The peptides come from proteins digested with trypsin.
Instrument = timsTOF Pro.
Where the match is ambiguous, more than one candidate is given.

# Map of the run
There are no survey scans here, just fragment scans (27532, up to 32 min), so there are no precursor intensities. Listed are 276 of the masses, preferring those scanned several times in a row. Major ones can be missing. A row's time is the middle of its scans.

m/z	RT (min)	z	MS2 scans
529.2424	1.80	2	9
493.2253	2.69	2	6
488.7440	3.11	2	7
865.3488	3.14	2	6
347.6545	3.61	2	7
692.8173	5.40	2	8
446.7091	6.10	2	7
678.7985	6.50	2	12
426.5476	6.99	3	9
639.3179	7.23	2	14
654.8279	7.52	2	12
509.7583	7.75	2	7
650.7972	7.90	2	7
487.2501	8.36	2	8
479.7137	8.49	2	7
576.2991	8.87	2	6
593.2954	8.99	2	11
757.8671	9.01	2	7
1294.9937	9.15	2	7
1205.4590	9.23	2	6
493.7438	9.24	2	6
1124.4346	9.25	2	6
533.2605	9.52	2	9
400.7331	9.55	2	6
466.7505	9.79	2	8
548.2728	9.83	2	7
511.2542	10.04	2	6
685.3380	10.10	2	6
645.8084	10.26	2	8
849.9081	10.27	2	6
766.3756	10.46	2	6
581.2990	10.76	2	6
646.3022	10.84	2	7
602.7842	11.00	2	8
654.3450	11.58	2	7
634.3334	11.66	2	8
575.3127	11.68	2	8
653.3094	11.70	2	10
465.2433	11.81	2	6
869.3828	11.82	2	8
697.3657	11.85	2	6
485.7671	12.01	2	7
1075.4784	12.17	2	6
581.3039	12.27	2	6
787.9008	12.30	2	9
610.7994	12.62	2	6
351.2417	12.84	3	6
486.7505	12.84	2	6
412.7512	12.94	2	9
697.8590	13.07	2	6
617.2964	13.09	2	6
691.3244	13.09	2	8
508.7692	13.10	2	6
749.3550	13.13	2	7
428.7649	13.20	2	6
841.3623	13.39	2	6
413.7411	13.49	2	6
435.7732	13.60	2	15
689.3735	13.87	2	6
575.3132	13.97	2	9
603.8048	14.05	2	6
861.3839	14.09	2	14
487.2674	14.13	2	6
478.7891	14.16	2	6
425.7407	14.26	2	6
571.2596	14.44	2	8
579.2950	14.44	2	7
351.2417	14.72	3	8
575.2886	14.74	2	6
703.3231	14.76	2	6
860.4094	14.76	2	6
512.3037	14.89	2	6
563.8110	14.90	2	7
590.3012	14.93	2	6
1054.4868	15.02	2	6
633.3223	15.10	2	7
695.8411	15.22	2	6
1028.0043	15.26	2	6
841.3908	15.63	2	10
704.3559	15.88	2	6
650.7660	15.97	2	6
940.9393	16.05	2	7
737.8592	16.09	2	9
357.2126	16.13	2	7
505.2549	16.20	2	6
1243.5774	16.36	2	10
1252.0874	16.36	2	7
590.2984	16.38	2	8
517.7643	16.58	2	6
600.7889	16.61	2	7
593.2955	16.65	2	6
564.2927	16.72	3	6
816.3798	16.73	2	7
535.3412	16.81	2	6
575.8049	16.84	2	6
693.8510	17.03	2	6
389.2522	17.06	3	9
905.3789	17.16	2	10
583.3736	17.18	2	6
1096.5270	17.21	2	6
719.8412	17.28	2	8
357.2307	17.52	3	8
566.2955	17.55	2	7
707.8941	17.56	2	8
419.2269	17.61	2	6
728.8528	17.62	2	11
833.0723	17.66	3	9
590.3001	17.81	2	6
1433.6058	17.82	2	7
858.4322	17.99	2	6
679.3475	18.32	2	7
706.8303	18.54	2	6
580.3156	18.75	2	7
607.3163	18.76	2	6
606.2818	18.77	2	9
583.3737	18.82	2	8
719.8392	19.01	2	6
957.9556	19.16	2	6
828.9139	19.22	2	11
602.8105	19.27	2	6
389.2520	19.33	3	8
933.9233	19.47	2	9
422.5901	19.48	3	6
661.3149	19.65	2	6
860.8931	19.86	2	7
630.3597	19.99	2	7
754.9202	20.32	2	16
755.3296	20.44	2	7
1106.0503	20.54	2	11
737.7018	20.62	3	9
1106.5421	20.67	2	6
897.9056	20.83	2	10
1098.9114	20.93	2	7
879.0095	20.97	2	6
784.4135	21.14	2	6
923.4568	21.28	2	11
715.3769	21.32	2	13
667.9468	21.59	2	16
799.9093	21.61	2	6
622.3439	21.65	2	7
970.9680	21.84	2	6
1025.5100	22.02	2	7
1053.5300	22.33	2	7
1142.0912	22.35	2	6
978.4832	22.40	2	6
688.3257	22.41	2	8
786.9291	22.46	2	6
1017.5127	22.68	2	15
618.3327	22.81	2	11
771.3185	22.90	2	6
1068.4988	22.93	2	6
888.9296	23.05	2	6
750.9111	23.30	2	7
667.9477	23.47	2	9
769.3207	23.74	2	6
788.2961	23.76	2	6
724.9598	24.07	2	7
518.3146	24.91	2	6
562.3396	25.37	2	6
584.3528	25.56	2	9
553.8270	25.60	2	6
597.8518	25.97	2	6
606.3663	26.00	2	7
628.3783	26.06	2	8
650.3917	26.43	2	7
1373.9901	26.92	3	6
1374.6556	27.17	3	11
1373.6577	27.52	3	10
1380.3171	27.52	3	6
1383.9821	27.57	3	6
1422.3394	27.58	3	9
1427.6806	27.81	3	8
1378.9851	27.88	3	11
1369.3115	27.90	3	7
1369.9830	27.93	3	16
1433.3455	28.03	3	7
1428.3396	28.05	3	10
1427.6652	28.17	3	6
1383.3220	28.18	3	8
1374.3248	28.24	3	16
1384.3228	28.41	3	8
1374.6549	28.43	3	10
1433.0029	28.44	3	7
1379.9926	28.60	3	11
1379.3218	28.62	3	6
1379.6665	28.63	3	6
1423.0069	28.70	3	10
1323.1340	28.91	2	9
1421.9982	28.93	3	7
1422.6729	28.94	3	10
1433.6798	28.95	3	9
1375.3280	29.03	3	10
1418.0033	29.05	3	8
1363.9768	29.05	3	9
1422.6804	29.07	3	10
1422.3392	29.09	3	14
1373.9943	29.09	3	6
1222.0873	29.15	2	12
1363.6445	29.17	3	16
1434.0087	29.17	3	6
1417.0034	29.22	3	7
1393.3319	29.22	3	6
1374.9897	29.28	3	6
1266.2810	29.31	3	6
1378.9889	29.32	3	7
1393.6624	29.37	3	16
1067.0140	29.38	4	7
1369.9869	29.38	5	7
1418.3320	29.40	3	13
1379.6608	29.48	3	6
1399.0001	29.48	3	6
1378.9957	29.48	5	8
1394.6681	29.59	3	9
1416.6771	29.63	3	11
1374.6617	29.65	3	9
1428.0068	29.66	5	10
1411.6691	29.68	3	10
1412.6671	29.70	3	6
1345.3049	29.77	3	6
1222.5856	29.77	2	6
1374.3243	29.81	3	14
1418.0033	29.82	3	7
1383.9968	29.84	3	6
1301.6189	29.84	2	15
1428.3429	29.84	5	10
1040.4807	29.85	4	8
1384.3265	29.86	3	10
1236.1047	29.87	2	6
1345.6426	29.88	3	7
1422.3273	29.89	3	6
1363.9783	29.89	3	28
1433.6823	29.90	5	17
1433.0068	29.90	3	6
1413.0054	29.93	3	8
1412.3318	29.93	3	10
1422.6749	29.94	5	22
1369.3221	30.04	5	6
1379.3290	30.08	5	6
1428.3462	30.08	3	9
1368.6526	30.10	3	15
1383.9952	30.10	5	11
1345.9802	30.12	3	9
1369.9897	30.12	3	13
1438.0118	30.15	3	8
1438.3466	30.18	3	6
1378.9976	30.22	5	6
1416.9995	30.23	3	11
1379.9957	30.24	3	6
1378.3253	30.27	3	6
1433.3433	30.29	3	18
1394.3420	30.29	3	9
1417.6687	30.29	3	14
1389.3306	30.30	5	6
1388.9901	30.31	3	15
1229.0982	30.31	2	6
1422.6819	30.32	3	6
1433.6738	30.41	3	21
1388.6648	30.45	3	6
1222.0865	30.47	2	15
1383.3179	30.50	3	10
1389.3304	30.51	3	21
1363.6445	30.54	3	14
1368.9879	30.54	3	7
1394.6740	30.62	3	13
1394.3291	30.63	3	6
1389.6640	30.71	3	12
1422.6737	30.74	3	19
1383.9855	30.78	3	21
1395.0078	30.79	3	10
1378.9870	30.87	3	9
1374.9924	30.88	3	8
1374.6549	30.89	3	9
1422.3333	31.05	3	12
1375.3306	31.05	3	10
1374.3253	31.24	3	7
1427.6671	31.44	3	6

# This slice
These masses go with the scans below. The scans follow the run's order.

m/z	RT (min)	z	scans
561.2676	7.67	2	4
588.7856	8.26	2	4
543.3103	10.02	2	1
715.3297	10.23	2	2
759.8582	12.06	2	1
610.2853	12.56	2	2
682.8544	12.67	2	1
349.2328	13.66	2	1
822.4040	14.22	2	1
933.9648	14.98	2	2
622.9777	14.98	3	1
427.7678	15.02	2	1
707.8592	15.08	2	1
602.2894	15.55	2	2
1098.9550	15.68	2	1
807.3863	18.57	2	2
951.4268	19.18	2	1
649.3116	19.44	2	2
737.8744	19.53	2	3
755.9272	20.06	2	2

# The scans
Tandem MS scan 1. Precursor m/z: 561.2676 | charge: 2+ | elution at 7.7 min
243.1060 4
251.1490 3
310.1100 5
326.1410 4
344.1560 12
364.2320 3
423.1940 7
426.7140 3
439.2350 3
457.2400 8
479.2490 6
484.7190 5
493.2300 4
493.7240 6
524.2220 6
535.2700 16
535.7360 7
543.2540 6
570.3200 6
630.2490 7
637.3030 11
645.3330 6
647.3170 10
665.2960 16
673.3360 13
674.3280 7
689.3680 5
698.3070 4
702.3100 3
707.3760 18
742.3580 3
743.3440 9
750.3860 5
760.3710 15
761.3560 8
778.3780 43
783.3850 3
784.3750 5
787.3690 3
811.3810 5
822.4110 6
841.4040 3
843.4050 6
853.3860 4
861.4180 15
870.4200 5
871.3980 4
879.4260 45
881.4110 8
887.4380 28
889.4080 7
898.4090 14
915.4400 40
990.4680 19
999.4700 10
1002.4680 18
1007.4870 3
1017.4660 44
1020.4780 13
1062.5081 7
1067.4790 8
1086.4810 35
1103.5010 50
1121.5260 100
Annotation:
344.16	y3
457.24	y4
570.32	y5
707.38	y6
822.41	y7
879.43	y8
1007.49	y9
243.11	b2
665.30	b6
778.38	b7
915.44	b8
1002.47	b9
326.14	y3-H2O
439.24	y4-H2O
689.37	y6-H2O
861.42	y8-H2O
990.47	y9-NH3
760.37	b7-H2O
761.36	b7-NH3
898.41	b8-NH3
493.23	b9-NH3++
637.30	a6
750.39	a7
887.44	a8
1121.53	parent
310.11	int GDH
364.23	int HLL
423.19	int GDHL
Call: NQGDHLLHST
Reliability: very high, 99%
Next best: none close

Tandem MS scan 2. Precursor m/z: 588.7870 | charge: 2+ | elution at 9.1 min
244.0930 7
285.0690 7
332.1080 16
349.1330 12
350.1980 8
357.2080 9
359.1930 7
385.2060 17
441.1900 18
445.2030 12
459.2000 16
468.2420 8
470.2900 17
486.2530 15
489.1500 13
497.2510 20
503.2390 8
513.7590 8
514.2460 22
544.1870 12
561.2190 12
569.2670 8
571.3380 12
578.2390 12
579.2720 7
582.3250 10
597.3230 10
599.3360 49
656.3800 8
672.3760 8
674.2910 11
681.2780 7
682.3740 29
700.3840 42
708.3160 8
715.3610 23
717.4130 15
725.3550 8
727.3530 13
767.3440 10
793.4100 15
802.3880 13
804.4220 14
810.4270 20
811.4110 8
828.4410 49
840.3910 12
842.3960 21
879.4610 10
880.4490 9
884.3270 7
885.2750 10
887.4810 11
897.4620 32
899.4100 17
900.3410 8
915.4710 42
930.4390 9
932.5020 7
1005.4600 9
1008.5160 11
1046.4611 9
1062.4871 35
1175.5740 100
Annotation:
349.13	y3
578.24	y5
357.21	b3
470.29	b4
599.34	b5
700.38	b6
828.44	b7
915.47	b8
244.09	y2-H2O
332.11	y3-NH3
1046.46	y9-NH3
682.37	b6-H2O
810.43	b7-H2O
811.41	b7-NH3
897.46	b8-H2O
513.76	b9-NH3++
571.34	a5
887.48	a8
445.20	int TQSQ
486.25	int KDLE
Call: LKDLETQSQD
Reliability: very high, 99%
Next best: none close

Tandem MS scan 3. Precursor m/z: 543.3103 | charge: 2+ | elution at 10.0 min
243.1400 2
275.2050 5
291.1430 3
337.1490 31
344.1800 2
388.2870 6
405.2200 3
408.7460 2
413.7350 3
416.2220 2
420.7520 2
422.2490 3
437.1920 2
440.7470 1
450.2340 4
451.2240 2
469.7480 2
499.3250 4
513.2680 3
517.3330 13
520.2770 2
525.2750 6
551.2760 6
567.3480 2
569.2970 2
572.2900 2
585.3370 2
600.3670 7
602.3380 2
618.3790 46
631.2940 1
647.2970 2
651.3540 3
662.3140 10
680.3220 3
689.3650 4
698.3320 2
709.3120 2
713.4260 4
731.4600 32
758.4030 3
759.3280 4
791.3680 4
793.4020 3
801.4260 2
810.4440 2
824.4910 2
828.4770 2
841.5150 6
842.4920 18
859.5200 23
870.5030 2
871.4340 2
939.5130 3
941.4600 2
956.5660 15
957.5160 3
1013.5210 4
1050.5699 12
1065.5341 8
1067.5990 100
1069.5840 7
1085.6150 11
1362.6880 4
Annotation:
275.21	y2
388.29	y3
517.33	y4
618.38	y5
731.46	y6
859.52	y7
956.57	y8
569.30	b5
698.33	b6
939.51	b8
499.33	y4-H2O
600.37	y5-H2O
841.52	y7-H2O
842.49	y7-NH3
337.15	b3-H2O
450.23	b4-H2O
451.22	b4-NH3
551.28	b5-H2O
680.32	b6-H2O
793.40	b7-H2O
1085.62	parent
344.18	int LTE
Call: EPQLTELKK
Reliability: very high, 99%
Next best: none close

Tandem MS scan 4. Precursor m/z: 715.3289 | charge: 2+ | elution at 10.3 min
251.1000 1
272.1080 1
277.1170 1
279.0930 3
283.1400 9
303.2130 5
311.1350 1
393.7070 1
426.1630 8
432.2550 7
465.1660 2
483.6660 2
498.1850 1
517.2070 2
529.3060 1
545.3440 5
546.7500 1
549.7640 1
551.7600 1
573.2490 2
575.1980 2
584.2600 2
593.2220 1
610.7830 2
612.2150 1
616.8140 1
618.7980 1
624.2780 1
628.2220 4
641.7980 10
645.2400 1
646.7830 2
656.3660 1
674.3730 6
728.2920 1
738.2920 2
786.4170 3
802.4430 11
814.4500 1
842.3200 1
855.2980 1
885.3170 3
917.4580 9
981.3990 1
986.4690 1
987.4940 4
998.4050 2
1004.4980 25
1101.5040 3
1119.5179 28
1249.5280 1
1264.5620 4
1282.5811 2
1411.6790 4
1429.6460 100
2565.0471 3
Annotation:
303.21	y2
432.26	y3
545.34	y4
674.37	y5
802.44	y6
917.46	y7
1004.50	y8
1119.52	y9
1282.58	y10
641.80	y10++
311.14	b2
426.16	b3
628.22	b5
885.32	b7
998.41	b8
656.37	y5-H2O
986.47	y8-H2O
1101.50	y9-H2O
551.76	y9-NH3++
1264.56	y10-H2O
981.40	b8-NH3
283.14	a2
1429.65	parent
Call: FYDSDQEIEKR
Reliability: very high, 99%
Next best: none close

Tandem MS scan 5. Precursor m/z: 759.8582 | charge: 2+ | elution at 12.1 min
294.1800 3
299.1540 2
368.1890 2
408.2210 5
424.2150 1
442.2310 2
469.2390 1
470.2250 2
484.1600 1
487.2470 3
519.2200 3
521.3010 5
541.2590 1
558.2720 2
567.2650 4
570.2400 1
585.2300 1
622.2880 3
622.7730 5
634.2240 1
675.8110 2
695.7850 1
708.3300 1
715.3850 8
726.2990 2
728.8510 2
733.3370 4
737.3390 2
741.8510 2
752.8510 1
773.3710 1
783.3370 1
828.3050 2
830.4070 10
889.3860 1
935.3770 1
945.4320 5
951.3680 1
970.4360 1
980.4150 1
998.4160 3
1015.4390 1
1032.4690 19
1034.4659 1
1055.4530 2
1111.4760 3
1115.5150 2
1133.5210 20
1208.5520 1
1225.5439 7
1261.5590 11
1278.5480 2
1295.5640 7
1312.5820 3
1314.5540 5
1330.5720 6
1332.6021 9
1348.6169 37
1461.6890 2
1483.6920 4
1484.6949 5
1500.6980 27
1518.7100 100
Annotation:
294.18	y2
408.22	y3
521.30	y4
715.39	y6
830.41	y7
945.43	y8
1032.47	y9
1133.52	y10
567.27	y10++
1261.56	y11
1348.62	y12
1461.69	y13
487.25	b5
998.42	b10
1111.48	b11
1225.54	b12
1015.44	y9-NH3
1115.52	y10-H2O
622.29	y11-H2O++
622.77	y11-NH3++
1330.57	y12-H2O
368.19	b4-H2O
469.24	b5-H2O
470.23	b5-NH3
980.42	b10-H2O
1518.71	parent
Call: GLSQTSDDGHLNFK
Reliability: very high, 99%
Next best: none close

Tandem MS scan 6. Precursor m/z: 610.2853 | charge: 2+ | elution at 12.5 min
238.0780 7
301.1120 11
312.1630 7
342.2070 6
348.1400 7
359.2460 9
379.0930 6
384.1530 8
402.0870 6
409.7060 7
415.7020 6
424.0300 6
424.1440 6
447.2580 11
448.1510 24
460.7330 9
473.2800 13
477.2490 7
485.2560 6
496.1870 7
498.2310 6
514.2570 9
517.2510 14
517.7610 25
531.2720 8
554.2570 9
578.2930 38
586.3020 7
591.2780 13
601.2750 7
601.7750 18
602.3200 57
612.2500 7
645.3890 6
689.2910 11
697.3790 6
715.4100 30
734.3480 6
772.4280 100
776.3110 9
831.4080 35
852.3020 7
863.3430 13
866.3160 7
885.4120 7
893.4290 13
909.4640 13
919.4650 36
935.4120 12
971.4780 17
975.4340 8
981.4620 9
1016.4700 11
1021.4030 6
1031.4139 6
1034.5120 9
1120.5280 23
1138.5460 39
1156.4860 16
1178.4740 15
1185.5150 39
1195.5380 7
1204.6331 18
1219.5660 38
Annotation:
359.25	y3
473.28	y4
602.32	y5
715.41	y6
772.43	y7
919.47	y8
517.25	y9++
301.11	b3
448.15	b4
342.21	y3-NH3
1016.47	y9-NH3
485.26	y9-CH4SO++
384.15	b4-CH4SO
554.26	b6-CH4SO
981.46	b10-CH4SO
578.29	parent-CH4SO++
601.28	parent-H2O++
601.78	parent-NH3++
1219.57	parent
Call: GENM[Oxidation]GLENLAR
Reliability: very high, 99%
Next best: none close

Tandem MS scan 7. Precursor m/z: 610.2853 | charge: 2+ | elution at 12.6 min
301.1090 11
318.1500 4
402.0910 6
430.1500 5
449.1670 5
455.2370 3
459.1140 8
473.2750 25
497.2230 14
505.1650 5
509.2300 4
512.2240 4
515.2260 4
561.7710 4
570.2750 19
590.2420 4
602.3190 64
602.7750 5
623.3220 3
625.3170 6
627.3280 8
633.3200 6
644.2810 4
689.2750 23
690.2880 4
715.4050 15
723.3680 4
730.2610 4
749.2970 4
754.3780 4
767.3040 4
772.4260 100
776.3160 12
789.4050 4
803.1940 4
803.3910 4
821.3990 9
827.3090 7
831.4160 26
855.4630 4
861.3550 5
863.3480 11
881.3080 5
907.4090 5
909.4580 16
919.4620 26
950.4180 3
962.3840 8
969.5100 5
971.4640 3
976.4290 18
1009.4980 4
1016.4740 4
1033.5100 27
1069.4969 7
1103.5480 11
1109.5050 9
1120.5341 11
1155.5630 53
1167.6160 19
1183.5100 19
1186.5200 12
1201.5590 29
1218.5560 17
The same precursor as scan 6 and at about the same time. The peaks in common include scan 6's b3, y4, y5, y6, y7 and y8.
Annotation:
473.28	y4
602.32	y5
715.41	y6
772.43	y7
919.46	y8
1033.51	y9
301.11	b3
505.17	b5
861.36	b8
855.46	y8-CH4SO
969.51	y9-CH4SO
1016.47	y9-NH3
730.26	b7-NH3
Call: GENM[Oxidation]GLENLAR
Reliability: very high, 99%
Next best: none close

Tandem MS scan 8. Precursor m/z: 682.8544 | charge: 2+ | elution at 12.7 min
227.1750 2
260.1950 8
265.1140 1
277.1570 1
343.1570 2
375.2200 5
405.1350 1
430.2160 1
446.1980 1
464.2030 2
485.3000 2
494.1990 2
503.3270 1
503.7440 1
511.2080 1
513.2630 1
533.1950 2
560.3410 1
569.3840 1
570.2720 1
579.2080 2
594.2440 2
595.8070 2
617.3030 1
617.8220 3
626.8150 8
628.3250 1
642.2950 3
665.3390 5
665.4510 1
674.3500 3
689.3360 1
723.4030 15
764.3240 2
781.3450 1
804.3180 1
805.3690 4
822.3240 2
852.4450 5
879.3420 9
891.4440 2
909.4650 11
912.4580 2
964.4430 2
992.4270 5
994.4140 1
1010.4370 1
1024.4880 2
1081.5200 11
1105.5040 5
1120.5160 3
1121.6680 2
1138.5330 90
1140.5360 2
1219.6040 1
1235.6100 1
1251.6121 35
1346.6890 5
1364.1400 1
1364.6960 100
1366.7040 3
Annotation:
260.20	y2
375.22	y3
503.33	y4
560.34	y5
723.40	y6
852.45	y7
909.47	y8
1024.49	y9
1081.52	y10
1138.53	y11
1251.61	y12
227.18	b2
513.26	b6
805.37	b8
1105.50	b11
485.30	y4-H2O
891.44	y8-H2O
503.74	y9-H2O++
1120.52	y11-H2O
617.30	y12-H2O++
674.35	parent-NH3++
1364.70	parent
343.16	int LGGD
Call: LLGGDGEYGKDLK
Reliability: moderate, 75%
Next best: none of these [very low, 25%]

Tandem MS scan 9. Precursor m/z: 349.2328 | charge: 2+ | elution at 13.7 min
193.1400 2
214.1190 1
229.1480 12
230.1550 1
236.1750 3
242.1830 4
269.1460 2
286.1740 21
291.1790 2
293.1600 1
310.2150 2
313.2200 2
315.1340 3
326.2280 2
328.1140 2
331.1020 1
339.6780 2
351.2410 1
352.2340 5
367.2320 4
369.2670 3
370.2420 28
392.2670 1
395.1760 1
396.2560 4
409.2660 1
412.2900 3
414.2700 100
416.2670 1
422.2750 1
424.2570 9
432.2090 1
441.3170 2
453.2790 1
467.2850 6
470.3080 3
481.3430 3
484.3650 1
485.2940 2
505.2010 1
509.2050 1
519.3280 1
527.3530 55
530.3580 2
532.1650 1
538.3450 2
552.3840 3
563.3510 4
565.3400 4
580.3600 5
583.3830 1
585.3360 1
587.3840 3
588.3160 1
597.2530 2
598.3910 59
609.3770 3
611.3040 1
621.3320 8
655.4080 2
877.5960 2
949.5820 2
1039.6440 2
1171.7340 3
Annotation:
286.17	y3
414.27	y4
527.35	y5
598.39	y6
412.29	b4
396.26	y4-H2O
242.18	int IK
313.22	int AIK
370.24	int AIKG
Call: VAIKGPL
Reliability: high, 95%
Next best: none close

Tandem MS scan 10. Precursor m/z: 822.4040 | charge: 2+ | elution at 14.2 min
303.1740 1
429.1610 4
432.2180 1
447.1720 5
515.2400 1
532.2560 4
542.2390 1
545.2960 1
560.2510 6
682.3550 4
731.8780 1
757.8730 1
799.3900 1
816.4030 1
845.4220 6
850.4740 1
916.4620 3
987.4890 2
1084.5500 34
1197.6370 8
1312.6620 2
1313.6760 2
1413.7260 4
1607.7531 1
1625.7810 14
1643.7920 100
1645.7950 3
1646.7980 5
Annotation:
303.17	y2
432.22	y3
545.30	y4
682.36	y5
845.42	y6
916.46	y7
987.49	y8
1084.55	y9
1197.64	y10
1312.66	y11
1413.73	y12
757.87	y13++
447.17	b4
560.25	b5
799.39	b8
429.16	b4-H2O
542.24	b5-H2O
532.26	a5
1643.79	parent
1313.68	y11 13C
Call: ETTDLPAAYHIEQR
Reliability: very high, 99%
Next best: none close

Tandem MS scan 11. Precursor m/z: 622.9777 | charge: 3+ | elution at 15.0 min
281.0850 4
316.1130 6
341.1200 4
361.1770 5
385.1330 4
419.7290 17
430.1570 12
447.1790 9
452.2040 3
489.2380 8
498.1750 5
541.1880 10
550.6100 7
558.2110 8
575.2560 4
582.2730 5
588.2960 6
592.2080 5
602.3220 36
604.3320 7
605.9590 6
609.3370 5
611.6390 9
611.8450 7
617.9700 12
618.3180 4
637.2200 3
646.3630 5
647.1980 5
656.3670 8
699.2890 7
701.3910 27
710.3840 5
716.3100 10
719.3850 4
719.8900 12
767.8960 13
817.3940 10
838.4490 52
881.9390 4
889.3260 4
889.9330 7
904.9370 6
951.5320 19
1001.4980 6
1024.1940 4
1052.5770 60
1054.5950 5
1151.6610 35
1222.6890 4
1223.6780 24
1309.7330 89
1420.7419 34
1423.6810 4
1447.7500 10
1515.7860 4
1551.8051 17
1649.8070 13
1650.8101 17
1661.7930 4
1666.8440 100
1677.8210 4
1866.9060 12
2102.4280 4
Annotation:
361.18	y3
489.24	y4
602.32	y5
701.39	y6
838.45	y7
419.73	y7++
951.53	y8
1052.58	y9
1151.66	y10
1222.69	y11
611.85	y11++
1309.73	y12
719.39	y13++
1551.81	y14
1666.84	y15
316.11	b3
430.16	b4
558.21	b5
646.36	y12-H2O++
1420.74	y13-NH3
710.38	y13-H2O++
767.90	y14-NH3++
1649.81	y15-NH3
889.93	y16-NH3++
541.19	b5-NH3
575.26	b11-NH3++
1650.81	y15-NH3 13C
Call: AEDNQSAVTIHVLQGER
Reliability: very high, 99%
Next best: none close

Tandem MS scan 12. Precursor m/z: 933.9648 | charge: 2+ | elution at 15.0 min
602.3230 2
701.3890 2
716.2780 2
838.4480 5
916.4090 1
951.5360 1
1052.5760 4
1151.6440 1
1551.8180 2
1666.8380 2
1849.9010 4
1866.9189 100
The same neutral mass as scan 11, at another charge and at about the same time. Shared peaks include scan 11's y5, y6, y7, y8, y9, y10, y14 and y15.
Annotation:
602.32	y5
701.39	y6
838.45	y7
951.54	y8
1052.58	y9
1151.64	y10
1551.82	y14
1666.84	y15
716.28	b7
1866.92	parent
Call: AEDNQSAVTIHVLQGER
Reliability: very high, 99%
Next best: none close

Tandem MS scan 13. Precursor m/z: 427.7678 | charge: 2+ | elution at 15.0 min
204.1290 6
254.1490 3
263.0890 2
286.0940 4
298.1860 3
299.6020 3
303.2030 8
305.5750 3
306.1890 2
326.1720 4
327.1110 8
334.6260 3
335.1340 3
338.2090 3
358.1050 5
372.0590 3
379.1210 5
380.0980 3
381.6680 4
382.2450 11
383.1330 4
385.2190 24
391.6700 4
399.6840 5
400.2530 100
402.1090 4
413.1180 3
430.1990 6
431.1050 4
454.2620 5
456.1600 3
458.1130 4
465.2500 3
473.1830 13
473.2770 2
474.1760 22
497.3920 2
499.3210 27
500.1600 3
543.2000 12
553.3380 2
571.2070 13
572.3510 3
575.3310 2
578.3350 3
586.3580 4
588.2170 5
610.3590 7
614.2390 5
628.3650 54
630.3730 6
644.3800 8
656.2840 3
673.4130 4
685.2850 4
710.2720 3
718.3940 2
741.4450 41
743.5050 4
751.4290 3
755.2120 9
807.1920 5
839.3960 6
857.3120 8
Annotation:
303.20	y3
400.25	y4
499.32	y5
628.37	y6
741.45	y7
382.25	y4-H2O
610.36	y6-H2O
338.21	b3-H2O
254.15	int PVG
326.17	int EVP
Call: ILEVPVGK
Reliability: high, 95%
Next best: none close

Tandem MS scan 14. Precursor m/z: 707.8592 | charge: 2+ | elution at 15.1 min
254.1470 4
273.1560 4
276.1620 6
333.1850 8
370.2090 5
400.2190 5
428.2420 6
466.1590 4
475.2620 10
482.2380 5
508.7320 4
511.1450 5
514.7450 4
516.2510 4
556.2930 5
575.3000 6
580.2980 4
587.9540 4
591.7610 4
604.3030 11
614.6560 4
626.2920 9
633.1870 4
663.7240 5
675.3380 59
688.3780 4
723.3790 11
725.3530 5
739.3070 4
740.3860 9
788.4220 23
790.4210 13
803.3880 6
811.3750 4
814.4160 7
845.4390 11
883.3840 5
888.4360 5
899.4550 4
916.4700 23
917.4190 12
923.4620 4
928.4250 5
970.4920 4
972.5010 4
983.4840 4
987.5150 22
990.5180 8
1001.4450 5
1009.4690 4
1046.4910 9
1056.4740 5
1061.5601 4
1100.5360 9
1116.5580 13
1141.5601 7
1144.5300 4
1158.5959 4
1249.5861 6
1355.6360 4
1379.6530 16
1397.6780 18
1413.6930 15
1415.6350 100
Annotation:
276.16	y2
475.26	y4
604.30	y5
675.34	y6
788.42	y7
916.47	y8
987.52	y9
1116.56	y10
740.39	b7
899.46	y8-NH3
970.49	y9-NH3
Call: ANLEAQLAEAQTR
Reliability: very high, 99%
Next best: none close

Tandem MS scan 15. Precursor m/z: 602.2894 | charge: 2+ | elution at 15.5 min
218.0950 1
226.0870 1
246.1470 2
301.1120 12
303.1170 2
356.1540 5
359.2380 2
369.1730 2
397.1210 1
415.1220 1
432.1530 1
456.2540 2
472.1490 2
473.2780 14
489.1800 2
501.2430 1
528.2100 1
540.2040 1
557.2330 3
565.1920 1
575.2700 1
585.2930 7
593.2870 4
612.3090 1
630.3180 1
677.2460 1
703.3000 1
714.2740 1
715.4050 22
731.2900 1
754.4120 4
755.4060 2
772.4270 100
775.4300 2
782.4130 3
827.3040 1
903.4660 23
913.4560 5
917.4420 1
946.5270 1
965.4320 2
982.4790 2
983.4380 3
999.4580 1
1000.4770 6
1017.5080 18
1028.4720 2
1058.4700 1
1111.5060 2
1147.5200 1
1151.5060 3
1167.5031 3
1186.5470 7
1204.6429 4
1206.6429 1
Compared with scan 6, the neutral mass is about 15.99 Da lighter. Shared peaks include that scan's b3, y3, y4, y6 and y7. Moved by the same mass: scan 6's b4 to 432.15, y8 to 903.47.
Annotation:
359.24	y3
473.28	y4
715.41	y6
772.43	y7
903.47	y8
1017.51	y9
301.11	b3
432.15	b4
456.25	y4-NH3
585.29	y5-NH3
754.41	y7-H2O
755.41	y7-NH3
1000.48	y9-NH3
415.12	b4-NH3
472.15	b5-NH3
714.27	b7-NH3
593.29	parent-H2O++
Call: GENMGLENLAR
Reliability: very high, 99%
Next best: none close

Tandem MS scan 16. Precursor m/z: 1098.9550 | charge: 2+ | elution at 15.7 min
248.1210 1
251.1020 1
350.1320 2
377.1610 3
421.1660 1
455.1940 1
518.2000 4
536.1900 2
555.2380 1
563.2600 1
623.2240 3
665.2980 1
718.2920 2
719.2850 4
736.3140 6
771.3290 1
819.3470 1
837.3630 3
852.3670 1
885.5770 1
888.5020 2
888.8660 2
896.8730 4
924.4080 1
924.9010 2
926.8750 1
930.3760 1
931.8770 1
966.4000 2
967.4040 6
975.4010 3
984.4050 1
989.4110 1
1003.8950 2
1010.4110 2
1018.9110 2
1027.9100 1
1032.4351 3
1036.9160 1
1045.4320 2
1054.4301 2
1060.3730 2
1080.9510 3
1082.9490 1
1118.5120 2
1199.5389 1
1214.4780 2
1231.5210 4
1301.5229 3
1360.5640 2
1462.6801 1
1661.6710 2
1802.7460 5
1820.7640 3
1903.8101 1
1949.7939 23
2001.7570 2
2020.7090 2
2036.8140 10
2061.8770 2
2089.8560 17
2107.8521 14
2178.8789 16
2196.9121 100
Annotation:
248.12	y3
377.16	y4
563.26	y6
1231.52	y13
1360.56	y14
888.87	y18++
924.41	y19++
350.13	b3
421.17	b4
536.19	b5
623.22	b6
736.31	b7
837.36	b8
966.40	b9
1820.76	b18
1949.79	b19
975.40	b19++
2036.81	b20
1018.91	b20++
2107.85	b21
1054.43	b21++
1214.48	y13-NH3
718.29	b7-H2O
819.35	b8-H2O
1802.75	b18-H2O
1010.41	b20-NH3++
2089.86	b21-H2O
1045.43	b21-H2O++
2196.91	parent
Call: ADYADSLTENGTHGSDSVESAA
Reliability: very high, 99%
Next best: none close

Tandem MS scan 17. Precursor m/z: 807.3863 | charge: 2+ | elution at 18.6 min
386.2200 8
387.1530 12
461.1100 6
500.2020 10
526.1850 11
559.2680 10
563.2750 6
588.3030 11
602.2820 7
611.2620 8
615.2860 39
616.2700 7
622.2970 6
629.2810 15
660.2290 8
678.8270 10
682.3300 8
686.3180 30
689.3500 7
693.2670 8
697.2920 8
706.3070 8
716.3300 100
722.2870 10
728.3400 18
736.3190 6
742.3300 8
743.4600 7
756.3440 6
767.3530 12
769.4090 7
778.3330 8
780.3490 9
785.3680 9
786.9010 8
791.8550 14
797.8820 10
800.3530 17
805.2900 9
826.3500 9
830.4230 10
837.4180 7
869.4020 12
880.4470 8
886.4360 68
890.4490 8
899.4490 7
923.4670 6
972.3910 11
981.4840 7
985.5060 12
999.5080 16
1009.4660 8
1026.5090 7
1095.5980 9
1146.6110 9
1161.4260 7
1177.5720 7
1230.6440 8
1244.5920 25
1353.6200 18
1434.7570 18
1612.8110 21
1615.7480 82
Annotation:
615.29	y5
716.33	y6
886.44	y8
985.51	y9
622.30	y11++
686.32	y12++
629.28	b5
728.34	b6
785.37	b7
999.51	b9
869.40	y8-NH3
1353.62	y12-H2O
611.26	b5-H2O
767.35	b7-H2O
880.45	b8-H2O
981.48	b9-H2O
Call: ELQEEVGITPQHFS
Reliability: very high, 99%
Next best: none close

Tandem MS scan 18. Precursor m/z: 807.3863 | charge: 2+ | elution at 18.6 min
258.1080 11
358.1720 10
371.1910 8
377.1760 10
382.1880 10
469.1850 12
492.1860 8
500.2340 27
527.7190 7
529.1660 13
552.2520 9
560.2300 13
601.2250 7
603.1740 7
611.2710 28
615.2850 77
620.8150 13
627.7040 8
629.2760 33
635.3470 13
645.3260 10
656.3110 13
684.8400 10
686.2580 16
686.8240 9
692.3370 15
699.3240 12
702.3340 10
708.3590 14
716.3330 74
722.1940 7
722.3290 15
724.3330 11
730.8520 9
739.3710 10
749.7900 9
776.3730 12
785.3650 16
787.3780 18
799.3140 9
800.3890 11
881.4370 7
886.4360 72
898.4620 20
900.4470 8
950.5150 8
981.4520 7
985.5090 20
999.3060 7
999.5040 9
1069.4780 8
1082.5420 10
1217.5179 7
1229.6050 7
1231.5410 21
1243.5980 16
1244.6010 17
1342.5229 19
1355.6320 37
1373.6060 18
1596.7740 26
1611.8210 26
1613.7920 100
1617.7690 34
The same precursor as scan 17 and at about the same time. The peaks in common include that scan's b5, b7, b9, y5, y6, y8 and y9.
Annotation:
615.29	y5
716.33	y6
886.44	y8
985.51	y9
1243.60	y11
371.19	b3
500.23	b4
629.28	b5
785.37	b7
999.50	b9
611.27	b5-H2O
1244.60	y11 13C
Call: ELQEEVGITPQHFS
Reliability: very high, 99%
Next best: none close

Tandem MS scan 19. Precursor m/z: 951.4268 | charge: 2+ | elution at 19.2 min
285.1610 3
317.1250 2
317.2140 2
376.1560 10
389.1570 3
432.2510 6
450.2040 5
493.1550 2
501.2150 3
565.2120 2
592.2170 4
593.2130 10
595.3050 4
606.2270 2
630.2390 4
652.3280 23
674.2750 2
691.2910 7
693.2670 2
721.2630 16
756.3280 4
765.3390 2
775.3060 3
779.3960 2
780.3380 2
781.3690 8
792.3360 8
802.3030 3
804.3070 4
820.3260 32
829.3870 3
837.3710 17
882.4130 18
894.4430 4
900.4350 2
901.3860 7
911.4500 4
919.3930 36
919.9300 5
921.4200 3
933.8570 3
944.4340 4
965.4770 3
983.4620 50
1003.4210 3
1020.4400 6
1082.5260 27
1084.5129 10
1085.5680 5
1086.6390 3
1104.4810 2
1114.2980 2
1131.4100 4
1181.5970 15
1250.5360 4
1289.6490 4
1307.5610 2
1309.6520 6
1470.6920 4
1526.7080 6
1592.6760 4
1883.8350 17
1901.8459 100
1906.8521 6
Annotation:
317.21	y3
432.25	y4
595.31	y5
652.33	y6
781.37	y7
882.41	y8
983.46	y9
1082.53	y10
1181.60	y11
1309.65	y12
1526.71	y14
837.37	y15++
376.16	b3
593.21	b5
721.26	b6
820.33	b7
919.39	b8
1020.44	b9
1250.54	b11
1307.56	b12
756.33	b7-CH4SO
802.30	b7-H2O
901.39	b8-H2O
1003.42	b9-NH3
1104.48	b10-NH3
693.27	a6
792.34	a7
1901.85	parent
Call: DLM[Oxidation]GC[Carbamidomethyl]QVVTTEGYDLGK
Reliability: very high, 99%
Next best: none close

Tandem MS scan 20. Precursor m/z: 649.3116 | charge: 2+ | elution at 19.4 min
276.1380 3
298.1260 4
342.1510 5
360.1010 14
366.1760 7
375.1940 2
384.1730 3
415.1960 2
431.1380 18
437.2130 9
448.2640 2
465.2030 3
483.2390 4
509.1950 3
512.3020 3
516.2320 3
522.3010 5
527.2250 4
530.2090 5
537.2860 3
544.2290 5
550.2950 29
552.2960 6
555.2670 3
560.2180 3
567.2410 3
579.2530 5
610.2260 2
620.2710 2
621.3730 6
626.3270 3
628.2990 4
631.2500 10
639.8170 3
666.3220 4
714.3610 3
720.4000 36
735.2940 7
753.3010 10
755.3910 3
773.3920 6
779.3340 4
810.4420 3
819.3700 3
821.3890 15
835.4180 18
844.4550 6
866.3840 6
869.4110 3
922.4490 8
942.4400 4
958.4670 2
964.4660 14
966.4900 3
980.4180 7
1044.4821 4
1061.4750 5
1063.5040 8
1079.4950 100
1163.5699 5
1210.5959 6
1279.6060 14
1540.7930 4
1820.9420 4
Annotation:
366.18	b3
437.21	b4
550.30	b5
720.40	b7
835.42	b8
964.47	b9
1079.50	b10
560.22	y5-H2O
631.25	y6-H2O
1061.48	b10-H2O
522.30	a5
360.10	int DED
431.14	int ADED
Call: HLDALVADEDLS
Reliability: very high, 99%
Next best: none close

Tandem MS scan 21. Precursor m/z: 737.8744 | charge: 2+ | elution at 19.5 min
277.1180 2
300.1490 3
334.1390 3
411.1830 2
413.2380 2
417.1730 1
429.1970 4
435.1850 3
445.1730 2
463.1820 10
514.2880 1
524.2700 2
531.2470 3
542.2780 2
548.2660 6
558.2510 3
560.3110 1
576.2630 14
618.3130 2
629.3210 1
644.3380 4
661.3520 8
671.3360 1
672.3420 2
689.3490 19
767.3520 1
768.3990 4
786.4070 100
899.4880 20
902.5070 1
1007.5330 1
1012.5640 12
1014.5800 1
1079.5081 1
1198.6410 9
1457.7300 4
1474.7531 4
Annotation:
618.31	y5
899.49	y8
1012.56	y9
1198.64	y11
277.12	b2
334.14	b3
463.18	b4
576.26	b5
689.35	b6
786.41	b7
445.17	b4-H2O
558.25	b5-H2O
671.34	b6-H2O
768.40	b7-H2O
435.19	a4
661.35	a6
1474.75	parent
413.24	int GELI
429.20	int EGEL
Call: FEGELIPASQIDR
Reliability: very high, 99%
Next best: none close

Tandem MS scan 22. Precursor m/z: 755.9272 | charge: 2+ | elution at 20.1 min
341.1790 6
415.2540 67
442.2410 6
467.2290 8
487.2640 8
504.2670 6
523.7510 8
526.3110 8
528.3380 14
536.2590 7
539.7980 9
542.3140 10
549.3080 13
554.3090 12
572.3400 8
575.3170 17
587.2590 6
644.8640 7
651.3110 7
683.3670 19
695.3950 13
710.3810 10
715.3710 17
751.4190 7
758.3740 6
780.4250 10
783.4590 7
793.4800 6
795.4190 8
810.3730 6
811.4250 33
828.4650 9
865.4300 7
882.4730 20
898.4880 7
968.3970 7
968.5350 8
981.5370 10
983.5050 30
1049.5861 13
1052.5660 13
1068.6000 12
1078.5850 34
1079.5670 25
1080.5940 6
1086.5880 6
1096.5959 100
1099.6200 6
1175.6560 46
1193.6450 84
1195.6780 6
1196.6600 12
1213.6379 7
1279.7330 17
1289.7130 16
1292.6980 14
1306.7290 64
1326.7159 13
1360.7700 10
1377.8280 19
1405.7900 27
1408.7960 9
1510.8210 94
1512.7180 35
Annotation:
415.25	y4
528.34	y5
828.47	y8
683.37	b6
811.43	b7
882.47	b8
983.51	b9
1096.60	b10
1193.65	b11
1306.73	b12
1405.79	b13
865.43	b8-NH3
1078.59	b10-H2O
1079.57	b10-NH3
539.80	b10-H2O++
1175.66	b11-H2O
1289.71	b12-NH3
644.86	b12-H2O++
1068.60	a10
341.18	int PDK
710.38	int PDKLQQ
Call: TPDKLQQATLPIVS
Reliability: very high, 99%
Next best: none close

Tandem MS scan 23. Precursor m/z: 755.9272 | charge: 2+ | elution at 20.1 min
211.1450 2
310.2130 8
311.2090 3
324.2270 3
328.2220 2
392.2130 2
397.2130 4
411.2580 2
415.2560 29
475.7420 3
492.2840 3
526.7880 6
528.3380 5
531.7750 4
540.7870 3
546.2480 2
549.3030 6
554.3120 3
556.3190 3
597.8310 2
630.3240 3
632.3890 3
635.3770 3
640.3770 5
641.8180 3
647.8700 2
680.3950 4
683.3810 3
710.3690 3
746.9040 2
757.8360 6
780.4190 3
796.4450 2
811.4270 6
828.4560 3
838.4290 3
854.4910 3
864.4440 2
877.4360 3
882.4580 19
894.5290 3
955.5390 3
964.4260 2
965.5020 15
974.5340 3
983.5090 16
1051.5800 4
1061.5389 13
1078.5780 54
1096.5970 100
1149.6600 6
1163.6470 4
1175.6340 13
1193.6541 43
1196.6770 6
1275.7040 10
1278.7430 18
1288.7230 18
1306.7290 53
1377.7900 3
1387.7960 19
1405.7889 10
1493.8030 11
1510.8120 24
The same precursor as scan 22 and at about the same time. Recurring here: scan 22's b8, b9, b10, b11, b12, b13, y4 and y5.
Annotation:
415.26	y4
528.34	y5
683.38	b6
811.43	b7
882.46	b8
983.51	b9
1096.60	b10
1193.65	b11
1306.73	b12
1405.79	b13
647.87	y12-H2O++
397.21	b7-H2O++
864.44	b8-H2O
965.50	b9-H2O
1078.58	b10-H2O
1175.63	b11-H2O
1288.72	b12-H2O
1387.80	b13-H2O
1278.74	a12
211.15	int LP
310.21	int PIV
324.23	int LPI
Call: TPDKLQQATLPIVS
Reliability: very high, 99%
Next best: none close

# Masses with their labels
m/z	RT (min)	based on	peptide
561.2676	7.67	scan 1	NQGDHLLHST
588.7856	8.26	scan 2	LKDLETQSQD
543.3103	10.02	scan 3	EPQLTELKK
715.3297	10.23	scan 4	FYDSDQEIEKR
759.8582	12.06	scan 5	GLSQTSDDGHLNFK
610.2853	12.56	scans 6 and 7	GENM[Oxidation]GLENLAR
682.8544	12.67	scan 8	LLGGDGEYGKDLK (uncertain)
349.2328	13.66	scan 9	VAIKGPL
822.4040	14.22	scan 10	ETTDLPAAYHIEQR
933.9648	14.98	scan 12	AEDNQSAVTIHVLQGER
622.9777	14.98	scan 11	AEDNQSAVTIHVLQGER
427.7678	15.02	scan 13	ILEVPVGK
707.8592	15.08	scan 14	ANLEAQLAEAQTR
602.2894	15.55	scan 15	GENMGLENLAR
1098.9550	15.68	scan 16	ADYADSLTENGTHGSDSVESAA
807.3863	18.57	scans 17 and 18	ELQEEVGITPQHFS
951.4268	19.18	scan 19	DLM[Oxidation]GC[Carbamidomethyl]QVVTTEGYDLGK
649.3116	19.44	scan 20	HLDALVADEDLS
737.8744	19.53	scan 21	FEGELIPASQIDR
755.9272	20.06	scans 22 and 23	TPDKLQQATLPIVS